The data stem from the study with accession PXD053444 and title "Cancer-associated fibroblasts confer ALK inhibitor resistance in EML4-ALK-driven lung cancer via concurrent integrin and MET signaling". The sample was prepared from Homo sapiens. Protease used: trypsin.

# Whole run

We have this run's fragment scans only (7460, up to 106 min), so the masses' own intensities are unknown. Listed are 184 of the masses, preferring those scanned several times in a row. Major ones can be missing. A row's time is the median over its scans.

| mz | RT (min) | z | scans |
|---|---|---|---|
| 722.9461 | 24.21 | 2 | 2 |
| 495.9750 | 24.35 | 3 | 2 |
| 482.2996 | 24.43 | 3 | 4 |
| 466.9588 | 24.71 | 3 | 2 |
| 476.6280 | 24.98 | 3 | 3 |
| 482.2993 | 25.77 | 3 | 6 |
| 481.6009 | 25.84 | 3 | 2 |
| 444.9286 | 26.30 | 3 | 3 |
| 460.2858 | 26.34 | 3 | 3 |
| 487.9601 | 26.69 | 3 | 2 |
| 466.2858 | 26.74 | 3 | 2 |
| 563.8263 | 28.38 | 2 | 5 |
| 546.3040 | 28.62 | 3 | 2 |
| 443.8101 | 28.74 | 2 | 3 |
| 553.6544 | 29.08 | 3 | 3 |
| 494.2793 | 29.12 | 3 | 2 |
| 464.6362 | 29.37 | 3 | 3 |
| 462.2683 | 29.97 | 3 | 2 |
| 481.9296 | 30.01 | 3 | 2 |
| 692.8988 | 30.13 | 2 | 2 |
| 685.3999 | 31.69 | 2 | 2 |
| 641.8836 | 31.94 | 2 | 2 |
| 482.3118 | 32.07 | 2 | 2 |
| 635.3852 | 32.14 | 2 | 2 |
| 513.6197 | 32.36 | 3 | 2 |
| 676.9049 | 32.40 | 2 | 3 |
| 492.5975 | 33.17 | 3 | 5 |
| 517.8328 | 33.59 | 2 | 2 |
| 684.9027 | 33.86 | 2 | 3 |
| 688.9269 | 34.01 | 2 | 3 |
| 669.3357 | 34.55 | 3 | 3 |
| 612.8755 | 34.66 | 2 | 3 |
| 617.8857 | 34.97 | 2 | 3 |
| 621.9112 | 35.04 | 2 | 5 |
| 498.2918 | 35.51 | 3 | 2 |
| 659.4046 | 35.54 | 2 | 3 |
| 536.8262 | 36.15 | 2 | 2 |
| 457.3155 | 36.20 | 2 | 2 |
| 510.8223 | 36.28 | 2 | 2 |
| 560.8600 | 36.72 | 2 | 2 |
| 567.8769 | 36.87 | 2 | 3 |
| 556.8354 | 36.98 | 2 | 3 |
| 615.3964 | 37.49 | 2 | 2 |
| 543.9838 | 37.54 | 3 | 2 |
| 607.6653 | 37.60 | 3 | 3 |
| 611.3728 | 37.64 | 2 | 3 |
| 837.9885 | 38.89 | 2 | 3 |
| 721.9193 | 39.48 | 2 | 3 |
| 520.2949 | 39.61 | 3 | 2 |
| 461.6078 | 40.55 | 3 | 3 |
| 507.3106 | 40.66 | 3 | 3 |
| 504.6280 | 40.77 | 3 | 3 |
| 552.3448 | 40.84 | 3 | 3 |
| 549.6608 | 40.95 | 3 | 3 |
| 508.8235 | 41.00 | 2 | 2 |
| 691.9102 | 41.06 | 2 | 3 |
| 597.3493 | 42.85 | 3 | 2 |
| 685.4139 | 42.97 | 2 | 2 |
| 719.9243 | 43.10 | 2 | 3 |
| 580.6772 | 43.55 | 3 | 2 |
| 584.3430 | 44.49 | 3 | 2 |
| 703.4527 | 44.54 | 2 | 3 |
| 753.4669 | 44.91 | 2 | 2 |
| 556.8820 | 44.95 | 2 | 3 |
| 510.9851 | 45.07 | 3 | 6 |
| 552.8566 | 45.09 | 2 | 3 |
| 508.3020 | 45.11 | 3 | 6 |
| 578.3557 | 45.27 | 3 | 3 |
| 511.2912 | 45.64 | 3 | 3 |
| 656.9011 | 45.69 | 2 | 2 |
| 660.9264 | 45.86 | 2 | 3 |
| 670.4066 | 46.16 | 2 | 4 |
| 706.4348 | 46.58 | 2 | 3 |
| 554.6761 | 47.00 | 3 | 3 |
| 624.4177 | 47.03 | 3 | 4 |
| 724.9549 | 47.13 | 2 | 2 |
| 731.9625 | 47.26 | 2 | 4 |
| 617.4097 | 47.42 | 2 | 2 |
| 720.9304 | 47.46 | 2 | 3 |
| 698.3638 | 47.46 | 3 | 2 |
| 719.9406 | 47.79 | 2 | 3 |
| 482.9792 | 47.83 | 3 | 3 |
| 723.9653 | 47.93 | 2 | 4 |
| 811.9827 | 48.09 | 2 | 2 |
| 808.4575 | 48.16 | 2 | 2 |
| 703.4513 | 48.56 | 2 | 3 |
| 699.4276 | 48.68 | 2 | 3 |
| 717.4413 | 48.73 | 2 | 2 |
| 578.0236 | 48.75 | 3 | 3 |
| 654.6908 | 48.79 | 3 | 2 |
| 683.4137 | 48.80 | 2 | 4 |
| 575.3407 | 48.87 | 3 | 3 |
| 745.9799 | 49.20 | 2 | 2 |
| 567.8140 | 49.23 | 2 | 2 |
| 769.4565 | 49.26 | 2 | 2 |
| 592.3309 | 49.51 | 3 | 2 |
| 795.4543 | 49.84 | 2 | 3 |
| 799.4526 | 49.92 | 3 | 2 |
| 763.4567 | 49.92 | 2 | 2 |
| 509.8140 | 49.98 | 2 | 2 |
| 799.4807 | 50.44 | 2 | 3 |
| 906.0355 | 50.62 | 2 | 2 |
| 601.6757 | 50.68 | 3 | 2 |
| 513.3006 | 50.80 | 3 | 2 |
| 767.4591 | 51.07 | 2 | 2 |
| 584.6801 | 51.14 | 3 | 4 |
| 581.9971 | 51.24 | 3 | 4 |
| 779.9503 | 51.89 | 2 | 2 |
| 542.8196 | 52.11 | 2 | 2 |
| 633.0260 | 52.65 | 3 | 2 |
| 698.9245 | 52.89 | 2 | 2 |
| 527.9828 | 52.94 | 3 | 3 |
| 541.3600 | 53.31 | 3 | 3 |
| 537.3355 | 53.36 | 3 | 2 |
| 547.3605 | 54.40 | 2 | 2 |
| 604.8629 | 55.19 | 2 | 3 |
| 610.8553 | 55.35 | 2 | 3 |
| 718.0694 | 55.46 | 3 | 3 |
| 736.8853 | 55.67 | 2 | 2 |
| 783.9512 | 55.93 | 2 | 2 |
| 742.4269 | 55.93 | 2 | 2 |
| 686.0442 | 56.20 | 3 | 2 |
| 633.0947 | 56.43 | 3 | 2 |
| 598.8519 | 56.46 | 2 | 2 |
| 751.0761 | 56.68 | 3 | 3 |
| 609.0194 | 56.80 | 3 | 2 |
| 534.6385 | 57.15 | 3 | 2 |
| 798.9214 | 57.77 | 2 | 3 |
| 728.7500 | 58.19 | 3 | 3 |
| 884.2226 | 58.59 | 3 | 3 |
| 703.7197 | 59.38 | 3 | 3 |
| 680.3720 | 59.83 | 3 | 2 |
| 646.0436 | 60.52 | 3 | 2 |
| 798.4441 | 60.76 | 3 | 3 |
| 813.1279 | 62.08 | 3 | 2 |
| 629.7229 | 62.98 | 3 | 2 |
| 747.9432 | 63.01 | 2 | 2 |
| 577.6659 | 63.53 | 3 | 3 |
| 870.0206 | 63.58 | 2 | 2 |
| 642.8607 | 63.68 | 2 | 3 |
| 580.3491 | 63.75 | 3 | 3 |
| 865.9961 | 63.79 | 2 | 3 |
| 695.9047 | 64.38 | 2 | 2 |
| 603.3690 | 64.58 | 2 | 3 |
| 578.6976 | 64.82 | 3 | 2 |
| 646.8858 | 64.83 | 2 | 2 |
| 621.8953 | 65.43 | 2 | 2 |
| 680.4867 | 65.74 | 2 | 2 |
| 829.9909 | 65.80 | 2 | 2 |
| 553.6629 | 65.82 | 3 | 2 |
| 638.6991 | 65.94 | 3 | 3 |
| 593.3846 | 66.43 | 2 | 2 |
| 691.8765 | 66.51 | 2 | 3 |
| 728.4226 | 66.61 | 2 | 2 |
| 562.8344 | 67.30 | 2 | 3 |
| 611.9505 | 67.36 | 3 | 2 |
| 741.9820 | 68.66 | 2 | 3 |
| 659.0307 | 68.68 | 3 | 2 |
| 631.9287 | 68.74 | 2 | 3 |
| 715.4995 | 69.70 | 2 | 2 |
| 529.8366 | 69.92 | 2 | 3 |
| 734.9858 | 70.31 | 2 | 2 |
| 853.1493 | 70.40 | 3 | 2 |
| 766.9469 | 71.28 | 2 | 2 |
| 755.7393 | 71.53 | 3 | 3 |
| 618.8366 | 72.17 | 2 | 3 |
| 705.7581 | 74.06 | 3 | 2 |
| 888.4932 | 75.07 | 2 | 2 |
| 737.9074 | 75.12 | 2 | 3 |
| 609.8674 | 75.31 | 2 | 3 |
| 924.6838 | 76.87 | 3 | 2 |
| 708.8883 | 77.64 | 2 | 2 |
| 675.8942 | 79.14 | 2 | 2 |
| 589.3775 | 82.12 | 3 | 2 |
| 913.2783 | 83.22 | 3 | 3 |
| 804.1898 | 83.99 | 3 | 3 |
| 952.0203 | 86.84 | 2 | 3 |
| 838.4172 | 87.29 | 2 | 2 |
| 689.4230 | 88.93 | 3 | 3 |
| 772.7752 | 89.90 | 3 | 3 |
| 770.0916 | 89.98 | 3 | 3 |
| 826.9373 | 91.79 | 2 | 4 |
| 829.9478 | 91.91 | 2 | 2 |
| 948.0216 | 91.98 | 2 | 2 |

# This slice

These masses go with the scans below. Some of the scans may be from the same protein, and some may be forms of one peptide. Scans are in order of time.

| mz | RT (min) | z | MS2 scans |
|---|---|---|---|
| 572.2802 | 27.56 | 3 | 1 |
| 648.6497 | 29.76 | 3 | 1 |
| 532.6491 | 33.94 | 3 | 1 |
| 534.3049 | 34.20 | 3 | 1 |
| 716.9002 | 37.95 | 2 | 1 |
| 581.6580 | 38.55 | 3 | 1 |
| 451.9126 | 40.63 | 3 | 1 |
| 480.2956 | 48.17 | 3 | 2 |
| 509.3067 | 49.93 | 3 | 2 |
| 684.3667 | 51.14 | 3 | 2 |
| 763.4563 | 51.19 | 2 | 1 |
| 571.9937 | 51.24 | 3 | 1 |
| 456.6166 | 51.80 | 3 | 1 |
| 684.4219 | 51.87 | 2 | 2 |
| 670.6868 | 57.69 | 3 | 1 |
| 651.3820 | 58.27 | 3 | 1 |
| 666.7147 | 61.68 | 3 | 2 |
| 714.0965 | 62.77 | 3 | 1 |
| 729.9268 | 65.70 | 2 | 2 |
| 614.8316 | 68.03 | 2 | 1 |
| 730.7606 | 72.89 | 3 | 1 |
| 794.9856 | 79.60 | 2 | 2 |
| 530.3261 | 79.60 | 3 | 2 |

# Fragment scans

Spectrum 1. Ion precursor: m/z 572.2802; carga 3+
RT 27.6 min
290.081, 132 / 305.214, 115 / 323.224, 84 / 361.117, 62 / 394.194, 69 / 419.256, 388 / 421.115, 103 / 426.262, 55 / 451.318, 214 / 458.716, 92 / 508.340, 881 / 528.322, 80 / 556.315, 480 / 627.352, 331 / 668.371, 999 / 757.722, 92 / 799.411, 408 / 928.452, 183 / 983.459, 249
Peak identities:
y3	668.371
y2	508.340
b2	556.315
y4	799.411
b1	419.256
b3	627.352
y1	451.318
y5	928.452
int(C[+57.0215]E)	290.081
whole tag	305.214
b5^2	458.716
a2	528.322
b4^2	394.194
int(AC[+57.0215]E)	361.117
Candidate: [+304.2071]-NHAC[+57.0215]EMC[+57.0215]GK[+304.2071]
P(correct): 0.99
Next best: none close
Source protein: Vascular endothelial zinc finger 1 (VEZF1, Q14119) (or a close relative)

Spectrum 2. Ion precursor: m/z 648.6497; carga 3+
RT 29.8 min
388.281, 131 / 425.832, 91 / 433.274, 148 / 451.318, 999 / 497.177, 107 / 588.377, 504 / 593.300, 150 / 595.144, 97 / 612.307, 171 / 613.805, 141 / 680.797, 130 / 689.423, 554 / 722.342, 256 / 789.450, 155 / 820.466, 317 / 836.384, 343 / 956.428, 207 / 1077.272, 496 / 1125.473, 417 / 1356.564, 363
Peak identities:
y1	451.318
y3	689.423
y2	588.377
b10	1356.564
b5	836.384
y4	820.466
b4	722.342
b3	593.300
b2	433.274
Candidate: [+304.2071]-GAC[+57.0215]ENC[+57.0215]GAMTHK[+304.2071]
P(correct): 0.99
Next best: none close
Source protein: Pre-mRNA-splicing factor SLU7 (SLU7, O95391)

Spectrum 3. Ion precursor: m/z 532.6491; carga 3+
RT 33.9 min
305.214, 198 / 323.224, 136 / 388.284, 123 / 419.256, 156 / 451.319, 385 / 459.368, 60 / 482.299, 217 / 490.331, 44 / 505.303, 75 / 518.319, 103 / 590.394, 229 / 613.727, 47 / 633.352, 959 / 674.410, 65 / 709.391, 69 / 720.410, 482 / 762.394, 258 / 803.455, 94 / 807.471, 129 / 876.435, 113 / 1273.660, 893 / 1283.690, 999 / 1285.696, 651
Peak identities:
b3	633.352
y1	451.319
b4	762.394
y2-NH3	590.394
y5^2	482.299
whole tag	305.214
b1	419.256
b5	876.435
b2	518.319
a2	490.331
Candidate: [+304.2071]-NVDENIRK[+304.2071]
P(correct): 0.99
Next best: none close
Source protein: Pinin (PNN, Q9H307)

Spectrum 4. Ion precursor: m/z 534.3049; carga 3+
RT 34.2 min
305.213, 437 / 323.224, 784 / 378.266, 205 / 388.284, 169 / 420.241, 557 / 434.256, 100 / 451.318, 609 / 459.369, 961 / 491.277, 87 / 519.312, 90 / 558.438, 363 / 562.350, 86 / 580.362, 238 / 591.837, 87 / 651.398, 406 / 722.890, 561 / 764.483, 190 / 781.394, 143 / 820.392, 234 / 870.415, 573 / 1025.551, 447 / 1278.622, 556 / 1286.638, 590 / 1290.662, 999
Peak identities:
y1	451.318
b1	420.241
y6	1025.551
whole tag	305.213
y3	651.398
y2	580.362
b4-NH3	820.392
y4	764.483
y2-H2O	562.350
Candidate: [+304.2071]-DRC[+57.0215]TLAEK[+304.2071]
P(correct): 0.98
Next best: none close
Source protein: Cofilin-1 (CFL1, P23528)

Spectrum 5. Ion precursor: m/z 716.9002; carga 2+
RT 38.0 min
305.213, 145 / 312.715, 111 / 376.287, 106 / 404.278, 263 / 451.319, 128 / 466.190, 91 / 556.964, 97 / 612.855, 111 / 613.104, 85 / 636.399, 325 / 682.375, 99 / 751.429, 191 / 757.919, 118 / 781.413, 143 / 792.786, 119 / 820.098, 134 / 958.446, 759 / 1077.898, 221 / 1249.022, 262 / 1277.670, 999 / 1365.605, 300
Peak identities:
y3	636.399
b1	404.278
y4	751.429
whole tag	305.213
y1	451.319
a1	376.287
b3	682.375
Candidate: [+304.2071]-VYDDGQK[+304.2071]
P(correct): 0.90
Next best: none close
Source protein: Palmdelphin (PALMD, Q9NP74)

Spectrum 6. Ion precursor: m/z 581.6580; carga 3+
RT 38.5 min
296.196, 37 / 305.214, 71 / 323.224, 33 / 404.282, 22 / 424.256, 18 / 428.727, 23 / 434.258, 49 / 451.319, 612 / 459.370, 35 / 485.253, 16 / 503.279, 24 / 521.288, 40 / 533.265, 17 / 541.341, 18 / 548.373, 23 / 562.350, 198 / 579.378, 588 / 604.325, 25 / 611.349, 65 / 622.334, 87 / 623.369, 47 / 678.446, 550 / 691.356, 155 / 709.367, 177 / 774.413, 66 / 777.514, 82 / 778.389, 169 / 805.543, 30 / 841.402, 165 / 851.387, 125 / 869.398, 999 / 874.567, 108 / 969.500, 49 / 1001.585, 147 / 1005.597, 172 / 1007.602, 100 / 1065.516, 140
Peak identities:
b5	869.398
y1	451.319
y2	579.378
y3	678.446
y2-NH3	562.350
b4	709.367
a5	841.402
b4-H2O	691.356
b7	1065.516
b5-H2O	851.387
y5	874.567
b3	622.334
y4	777.514
whole tag	305.214
b1	434.258
b2	521.288
int(PVV)	296.196
b3-H2O	604.325
b2-H2O	503.279
int(PVVQ)	424.256
Candidate: [+304.2071]-ESTSC[+57.0215]PVVQK[+304.2071]
P(correct): 0.99
Next best: none close
Source protein: Nucleolar protein 11 (NOL11, Q9H8H0)

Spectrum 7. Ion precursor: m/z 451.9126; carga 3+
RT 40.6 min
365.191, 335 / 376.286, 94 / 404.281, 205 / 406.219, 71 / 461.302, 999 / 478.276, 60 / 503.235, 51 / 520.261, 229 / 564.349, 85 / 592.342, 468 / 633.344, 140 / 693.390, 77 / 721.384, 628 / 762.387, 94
Peak identities:
b2	461.302
b4	721.384
b3	592.342
int(INH)	365.191
y4	520.261
b1	404.281
y5	633.344
y6	762.387
a1	376.286
a3	564.349
a4	693.390
y3	406.219
int(INHL)	478.276
y4-NH3	503.235
Candidate: [+304.2071]-VGMEINHLH
P(correct): 0.99
Next best: none close
Source protein: SEC23-interacting protein (SEC23IP, Q9Y6Y8)

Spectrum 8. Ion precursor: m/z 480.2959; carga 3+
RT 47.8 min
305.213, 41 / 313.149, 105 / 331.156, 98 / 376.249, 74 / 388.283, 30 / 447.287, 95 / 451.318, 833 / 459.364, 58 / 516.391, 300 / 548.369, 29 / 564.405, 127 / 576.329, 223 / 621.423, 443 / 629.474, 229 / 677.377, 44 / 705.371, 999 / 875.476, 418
Peak identities:
b4	705.371
y1	451.318
y3	621.423
b6	875.476
b3	576.329
y2	564.405
b2	447.287
b1	376.249
a4	677.377
whole tag	305.213
Candidate: [+304.2071]-AAEEIGIK[+304.2071]
P(correct): 0.99
Next best: none close
Source protein: C-1-tetrahydrofolate synthase, cytoplasmic (MTHFD1, P11586)

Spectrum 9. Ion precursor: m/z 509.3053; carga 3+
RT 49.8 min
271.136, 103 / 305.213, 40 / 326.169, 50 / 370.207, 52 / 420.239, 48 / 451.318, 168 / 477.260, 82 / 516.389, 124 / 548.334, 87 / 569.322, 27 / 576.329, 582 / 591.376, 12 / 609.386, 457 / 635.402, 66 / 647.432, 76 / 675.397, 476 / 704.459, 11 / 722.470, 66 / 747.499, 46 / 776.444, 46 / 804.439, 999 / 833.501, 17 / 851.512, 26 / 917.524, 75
Peak identities:
b5	804.439
b3	576.329
b4	675.397
y3	609.386
y1	451.318
a3	548.334
b2	477.260
b6	917.524
y4	722.470
b1	420.239
a5	776.444
whole tag	305.213
y5	851.512
y5-H2O	833.501
y3-H2O	591.376
y4-H2O	704.459
Candidate: [+304.2071]-DGVVEITGK[+304.2071]
P(correct): 0.99
Next best: none close
Source protein: Heat shock protein beta-1 (HSPB1, P04792)

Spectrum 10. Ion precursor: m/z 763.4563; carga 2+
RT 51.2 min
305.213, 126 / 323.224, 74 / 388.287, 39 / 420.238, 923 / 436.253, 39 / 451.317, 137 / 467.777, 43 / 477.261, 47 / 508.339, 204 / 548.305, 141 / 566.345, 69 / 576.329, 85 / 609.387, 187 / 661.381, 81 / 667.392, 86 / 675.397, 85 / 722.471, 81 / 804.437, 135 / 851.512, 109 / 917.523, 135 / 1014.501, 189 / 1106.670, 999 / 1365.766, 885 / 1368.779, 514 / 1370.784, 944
The same neutral mass as scan 9, at another charge. Recurring here: scan 9's b3, b4, b5, b6, y1, y3, y4 and y5.
Peak identities:
y8	1106.670
b1	420.238
y2	508.339
y3	609.387
y1	451.317
b6	917.523
b5	804.437
whole tag	305.213
y5	851.512
b3	576.329
b4	675.397
y4	722.471
b2	477.261
Candidate: [+304.2071]-DGVVEITGK[+304.2071]
P(correct): 0.99
Next best: none close
Source protein: Heat shock protein beta-1 (HSPB1, P04792)

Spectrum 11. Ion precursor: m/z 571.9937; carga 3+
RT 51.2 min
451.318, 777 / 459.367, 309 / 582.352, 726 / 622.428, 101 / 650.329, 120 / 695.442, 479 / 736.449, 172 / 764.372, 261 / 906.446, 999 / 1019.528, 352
Peak identities:
b6	906.446
y1	451.318
y3	695.442
b7	1019.528
b4	764.372
b3	650.329
Candidate: [+304.2071]-ETDNAAIIMK[+304.2071]
P(correct): 0.99
Next best: none close
Source protein: Glia maturation factor gamma (GMFG, O60234)

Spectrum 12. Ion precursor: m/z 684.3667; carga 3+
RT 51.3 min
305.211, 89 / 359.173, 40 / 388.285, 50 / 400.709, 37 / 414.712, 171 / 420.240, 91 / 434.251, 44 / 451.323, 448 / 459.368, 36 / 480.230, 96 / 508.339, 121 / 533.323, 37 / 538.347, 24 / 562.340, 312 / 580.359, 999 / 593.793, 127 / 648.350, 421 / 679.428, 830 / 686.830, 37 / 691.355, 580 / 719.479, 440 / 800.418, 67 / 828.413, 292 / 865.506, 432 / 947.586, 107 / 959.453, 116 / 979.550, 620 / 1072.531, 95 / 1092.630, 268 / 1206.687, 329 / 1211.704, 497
Peak identities:
y2	580.359
y3	679.428
y5	979.550
b3	691.355
y1	451.323
y4	865.506
b4	828.413
y6	1092.630
b4^2	414.712
b7^2	593.793
b5	959.453
b5^2	480.230
b6	1072.531
whole tag	305.211
y10-H2O^2	800.418
b1	434.251
int(MIN)	359.173
b8^2	686.830
Candidate: [+304.2071]-EQEHMINWVEK[+304.2071]
P(correct): 0.99
Next best: none close
Source protein: ATP synthase peripheral stalk subunit b, mitochondrial (ATP5PB, P24539)

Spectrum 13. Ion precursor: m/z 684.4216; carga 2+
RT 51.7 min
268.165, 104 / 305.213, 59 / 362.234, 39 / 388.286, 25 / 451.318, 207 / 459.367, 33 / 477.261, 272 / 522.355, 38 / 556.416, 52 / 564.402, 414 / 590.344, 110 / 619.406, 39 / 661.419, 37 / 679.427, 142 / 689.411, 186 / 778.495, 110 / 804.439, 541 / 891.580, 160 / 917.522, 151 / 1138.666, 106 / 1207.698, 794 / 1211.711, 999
Peak identities:
b5	804.439
y2	564.402
b2	477.261
y1	451.318
b4	689.411
y5	891.580
b6	917.522
y3	679.427
y4	778.495
b3	590.344
whole tag	305.213
b1	362.234
y3-H2O	661.419
Candidate: [+304.2071]-GDIVDIK[+304.2071]
P(correct): 0.99
Next best: none close
Source protein: Large ribosomal subunit protein eL21 (RPL21, P46778)

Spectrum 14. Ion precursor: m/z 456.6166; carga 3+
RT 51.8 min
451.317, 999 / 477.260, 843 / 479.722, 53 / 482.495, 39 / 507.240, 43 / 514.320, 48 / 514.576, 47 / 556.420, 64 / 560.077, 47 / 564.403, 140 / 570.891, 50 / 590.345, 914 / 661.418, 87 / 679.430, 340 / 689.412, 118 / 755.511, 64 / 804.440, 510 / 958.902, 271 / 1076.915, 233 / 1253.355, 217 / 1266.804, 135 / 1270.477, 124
The same neutral mass as scan 13, in a different charge state and at about the same time. The peaks in common include scan 13's b2, b3, b4, b5, y1, y2 and y3.
Peak identities:
y1	451.317
b3	590.345
b2	477.260
b5	804.440
y3	679.430
y2	564.403
b4	689.412
y3-H2O	661.418
Candidate: [+304.2071]-GDIVDIK[+304.2071]
P(correct): 0.98
Next best: none close
Source protein: Large ribosomal subunit protein eL21 (RPL21, P46778)

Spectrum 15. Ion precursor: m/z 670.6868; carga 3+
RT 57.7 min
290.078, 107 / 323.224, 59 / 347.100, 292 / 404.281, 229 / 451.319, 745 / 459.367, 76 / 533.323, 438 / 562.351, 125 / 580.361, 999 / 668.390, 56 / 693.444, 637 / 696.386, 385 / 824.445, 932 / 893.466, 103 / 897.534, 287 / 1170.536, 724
Peak identities:
y2	580.361
b4	824.445
y1	451.319
b7	1170.536
y3	693.444
b2	533.323
b3	696.386
int(C[+57.0215]EG)	347.100
y5	897.534
b1	404.281
y2-H2O	562.351
int(C[+57.0215]E)	290.078
a3	668.390
Candidate: [+304.2071]-VEYQC[+57.0215]EGFLEK[+304.2071]
P(correct): 0.99
Next best: none close
Source protein: Unconventional myosin-Va (MYO5A, Q9Y4I1)

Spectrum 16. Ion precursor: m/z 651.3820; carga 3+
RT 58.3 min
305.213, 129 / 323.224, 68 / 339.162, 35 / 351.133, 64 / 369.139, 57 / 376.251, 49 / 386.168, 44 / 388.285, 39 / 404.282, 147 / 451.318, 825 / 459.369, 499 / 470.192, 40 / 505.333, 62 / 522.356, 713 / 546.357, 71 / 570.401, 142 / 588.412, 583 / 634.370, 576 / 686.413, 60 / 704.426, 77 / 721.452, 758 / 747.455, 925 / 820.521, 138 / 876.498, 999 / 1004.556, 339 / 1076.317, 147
Peak identities:
b5	876.498
b4	747.455
y1	451.318
y4	721.452
y2	522.356
b3	634.370
b6	1004.556
b1	404.282
y5	820.521
whole tag	305.213
y4-NH3	704.426
b2	505.333
int(EQQ)	386.168
Candidate: [+304.2071]-VTELEQQVAQAK[+304.2071]
P(correct): 0.99
Next best: none close
Source protein: SH3 domain-binding protein 5-like (SH3BP5L, Q7L8J4)

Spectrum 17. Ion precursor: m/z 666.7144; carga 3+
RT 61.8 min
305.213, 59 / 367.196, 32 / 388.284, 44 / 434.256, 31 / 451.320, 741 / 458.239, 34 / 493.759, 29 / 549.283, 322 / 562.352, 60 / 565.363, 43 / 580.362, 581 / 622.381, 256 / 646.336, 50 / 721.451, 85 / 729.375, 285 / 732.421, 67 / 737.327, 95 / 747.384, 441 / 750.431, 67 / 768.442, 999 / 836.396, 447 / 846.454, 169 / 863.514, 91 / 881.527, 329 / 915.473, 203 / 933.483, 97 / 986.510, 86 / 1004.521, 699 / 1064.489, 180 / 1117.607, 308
Peak identities:
y4	768.442
y1	451.320
b7	1004.521
y2	580.362
b4	747.384
y5	881.527
b2	549.283
b8	1117.607
b4-H2O	729.375
b6-H2O	915.473
b5	846.454
b6	933.483
y5-H2O	863.514
b7-H2O	986.510
y4-H2O	750.431
y2-H2O	562.352
whole tag	305.213
b3	646.336
b1	434.256
Candidate: [+304.2071]-EDPTVSALLTSEK[+304.2071]
P(correct): 0.99
Next best: none close
Source protein: Glutathione S-transferase omega-1 (GSTO1, P78417)

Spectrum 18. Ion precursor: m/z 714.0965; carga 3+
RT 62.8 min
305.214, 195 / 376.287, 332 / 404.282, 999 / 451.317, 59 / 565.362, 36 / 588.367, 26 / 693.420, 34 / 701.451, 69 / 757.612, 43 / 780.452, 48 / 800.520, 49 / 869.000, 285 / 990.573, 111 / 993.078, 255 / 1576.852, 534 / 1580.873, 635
Peak identities:
b1	404.282
a1	376.287
y13^2	869.000
whole tag	305.214
b4	701.451
y1	451.317
b5	800.520
y4	780.452
y2	565.362
y3	693.420
b3	588.367
Candidate: [+304.2071]-VPSLVGSFIRSQNK[+304.2071]
P(correct): 0.99
Next best: none close
Source protein: Glutathione S-transferase omega-1 (GSTO1, P78417)

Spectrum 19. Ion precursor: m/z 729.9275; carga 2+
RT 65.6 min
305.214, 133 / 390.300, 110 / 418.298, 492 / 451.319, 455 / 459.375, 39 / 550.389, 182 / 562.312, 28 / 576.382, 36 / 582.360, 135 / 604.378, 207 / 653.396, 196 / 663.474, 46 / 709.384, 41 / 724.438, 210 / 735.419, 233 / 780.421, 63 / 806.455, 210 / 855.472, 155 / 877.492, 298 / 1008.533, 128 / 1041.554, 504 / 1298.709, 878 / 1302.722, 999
Peak identities:
y6	1041.554
b1	418.298
y1	451.319
b5	877.492
b3	735.419
y4	724.438
b4	806.455
b2	604.378
y3	653.396
y5	855.472
y2	582.360
whole tag	305.214
b6	1008.533
a1	390.300
a2	576.382
Candidate: [+304.2071]-LWMAAMK[+304.2071]
P(correct): 0.99
Next best: none close
Source protein: Glutathione S-transferase omega-1 (GSTO1, P78417)

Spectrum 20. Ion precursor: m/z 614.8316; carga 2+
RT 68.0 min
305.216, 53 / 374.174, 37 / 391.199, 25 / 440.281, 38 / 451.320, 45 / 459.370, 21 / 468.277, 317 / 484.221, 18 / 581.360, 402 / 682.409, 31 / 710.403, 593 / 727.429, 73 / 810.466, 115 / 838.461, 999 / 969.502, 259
Peak identities:
b4	838.461
b3	710.403
b2	581.360
b1	468.277
b5	969.502
a4	810.466
whole tag	305.216
a1	440.281
y3-NH3	374.174
a3	682.409
y3	391.199
Candidate: [+304.2071]-YLEQMQI
P(correct): 0.98
Next best: none close
Source protein: Amyloid beta precursor like protein 2 (APLP2, Q06481)

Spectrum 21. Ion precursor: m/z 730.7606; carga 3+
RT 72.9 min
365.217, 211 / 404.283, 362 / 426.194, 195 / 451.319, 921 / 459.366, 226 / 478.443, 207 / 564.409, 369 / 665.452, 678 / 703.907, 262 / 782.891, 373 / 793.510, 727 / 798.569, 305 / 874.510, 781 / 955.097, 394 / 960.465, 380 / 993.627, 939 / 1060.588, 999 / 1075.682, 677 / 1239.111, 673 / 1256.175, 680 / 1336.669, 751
Peak identities:
b6	1060.588
y6	993.627
y1	451.319
b5	874.510
y4	793.510
y3	665.452
y2	564.409
b1	404.283
Candidate: [+304.2071]-VWGQVWHSIQTLK[+304.2071]
P(correct): 0.99
Next best: none close
Source protein: Inhibitor of nuclear factor kappa-B kinase subunit beta (IKBKB, O14920)

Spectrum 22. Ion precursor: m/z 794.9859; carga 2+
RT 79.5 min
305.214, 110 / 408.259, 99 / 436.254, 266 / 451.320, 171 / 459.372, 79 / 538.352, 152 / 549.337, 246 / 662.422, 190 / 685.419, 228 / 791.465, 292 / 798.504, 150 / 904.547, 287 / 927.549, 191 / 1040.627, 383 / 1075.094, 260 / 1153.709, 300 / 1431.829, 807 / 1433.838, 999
Peak identities:
y6	1040.627
y7	1153.709
b4	791.465
b5	904.547
b1	436.254
b2	549.337
y3	685.419
y5	927.549
b3	662.422
y1	451.320
y2	538.352
y4	798.504
whole tag	305.214
a1	408.259
Candidate: [+304.2071]-MILELFSK[+304.2071]
P(correct): 0.99
Next best: none close
Source protein: Glutathione S-transferase omega-1 (GSTO1, P78417)

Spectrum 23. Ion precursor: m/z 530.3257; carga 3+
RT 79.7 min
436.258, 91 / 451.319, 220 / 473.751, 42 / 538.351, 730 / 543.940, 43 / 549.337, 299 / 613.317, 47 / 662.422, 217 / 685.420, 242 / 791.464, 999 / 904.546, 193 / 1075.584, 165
Same neutral mass as scan 22, in a different charge state and at about the same time. The peaks in common include that scan's b1, b2, b3, b4, b5, y1, y2 and y3.
Peak identities:
b4	791.464
y2	538.351
b2	549.337
y3	685.420
y1	451.319
b3	662.422
b5	904.546
b1	436.258
Candidate: [+304.2071]-MILELFSK[+304.2071]
P(correct): 0.99
Next best: none close
Source protein: Glutathione S-transferase omega-1 (GSTO1, P78417)

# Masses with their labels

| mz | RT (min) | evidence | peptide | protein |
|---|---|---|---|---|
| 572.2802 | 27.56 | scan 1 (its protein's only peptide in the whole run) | [+304.2071]-NHAC[+57.0215]EMC[+57.0215]GK[+304.2071] | VEZF1 (or a close relative) (rests on one peptide) |
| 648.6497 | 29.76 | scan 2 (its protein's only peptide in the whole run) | [+304.2071]-GAC[+57.0215]ENC[+57.0215]GAMTHK[+304.2071] | SLU7 (rests on one peptide) |
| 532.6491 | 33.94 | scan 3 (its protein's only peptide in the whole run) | [+304.2071]-NVDENIRK[+304.2071] | PNN (rests on one peptide) |
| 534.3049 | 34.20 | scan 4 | [+304.2071]-DRC[+57.0215]TLAEK[+304.2071] | CFL1 |
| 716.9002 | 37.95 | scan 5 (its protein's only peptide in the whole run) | [+304.2071]-VYDDGQK[+304.2071] | PALMD (rests on one peptide) |
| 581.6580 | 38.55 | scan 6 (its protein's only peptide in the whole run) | [+304.2071]-ESTSC[+57.0215]PVVQK[+304.2071] | NOL11 (rests on one peptide) |
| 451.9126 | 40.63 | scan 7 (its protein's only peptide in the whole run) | [+304.2071]-VGMEINHLH | SEC23IP (rests on one peptide) |
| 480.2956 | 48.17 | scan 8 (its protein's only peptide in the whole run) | [+304.2071]-AAEEIGIK[+304.2071] | MTHFD1 (rests on one peptide) |
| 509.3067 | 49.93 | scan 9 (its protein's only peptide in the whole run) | [+304.2071]-DGVVEITGK[+304.2071] | HSPB1 (rests on one peptide) |
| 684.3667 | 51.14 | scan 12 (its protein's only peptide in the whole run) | [+304.2071]-EQEHMINWVEK[+304.2071] | ATP5PB (rests on one peptide) |
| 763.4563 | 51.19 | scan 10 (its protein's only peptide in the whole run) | [+304.2071]-DGVVEITGK[+304.2071] | HSPB1 (rests on one peptide) |
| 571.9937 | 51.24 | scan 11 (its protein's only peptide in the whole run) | [+304.2071]-ETDNAAIIMK[+304.2071] | GMFG (rests on one peptide) |
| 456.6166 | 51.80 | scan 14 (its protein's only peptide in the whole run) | [+304.2071]-GDIVDIK[+304.2071] | RPL21 (rests on one peptide) |
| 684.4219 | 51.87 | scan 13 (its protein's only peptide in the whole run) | [+304.2071]-GDIVDIK[+304.2071] | RPL21 (rests on one peptide) |
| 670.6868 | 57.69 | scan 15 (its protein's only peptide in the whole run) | [+304.2071]-VEYQC[+57.0215]EGFLEK[+304.2071] | MYO5A (rests on one peptide) |
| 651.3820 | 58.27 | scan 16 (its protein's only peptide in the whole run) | [+304.2071]-VTELEQQVAQAK[+304.2071] | SH3BP5L (rests on one peptide) |
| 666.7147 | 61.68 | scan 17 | [+304.2071]-EDPTVSALLTSEK[+304.2071] | GSTO1 |
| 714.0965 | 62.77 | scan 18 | [+304.2071]-VPSLVGSFIRSQNK[+304.2071] | GSTO1 |
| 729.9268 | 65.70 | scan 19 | [+304.2071]-LWMAAMK[+304.2071] | GSTO1 |
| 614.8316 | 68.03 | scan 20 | [+304.2071]-YLEQMQI | APLP2 |
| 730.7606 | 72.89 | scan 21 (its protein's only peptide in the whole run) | [+304.2071]-VWGQVWHSIQTLK[+304.2071] | IKBKB (rests on one peptide) |
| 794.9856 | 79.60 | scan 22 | [+304.2071]-MILELFSK[+304.2071] | GSTO1 |
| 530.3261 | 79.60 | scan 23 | [+304.2071]-MILELFSK[+304.2071] | GSTO1 |

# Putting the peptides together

- Scans 17, 18, 19, 22 and 23: 4 peptides of Glutathione S-transferase omega-1 (GSTO1, P78417). These scans cover residues 115-136 and 201-220 of its 241 residues.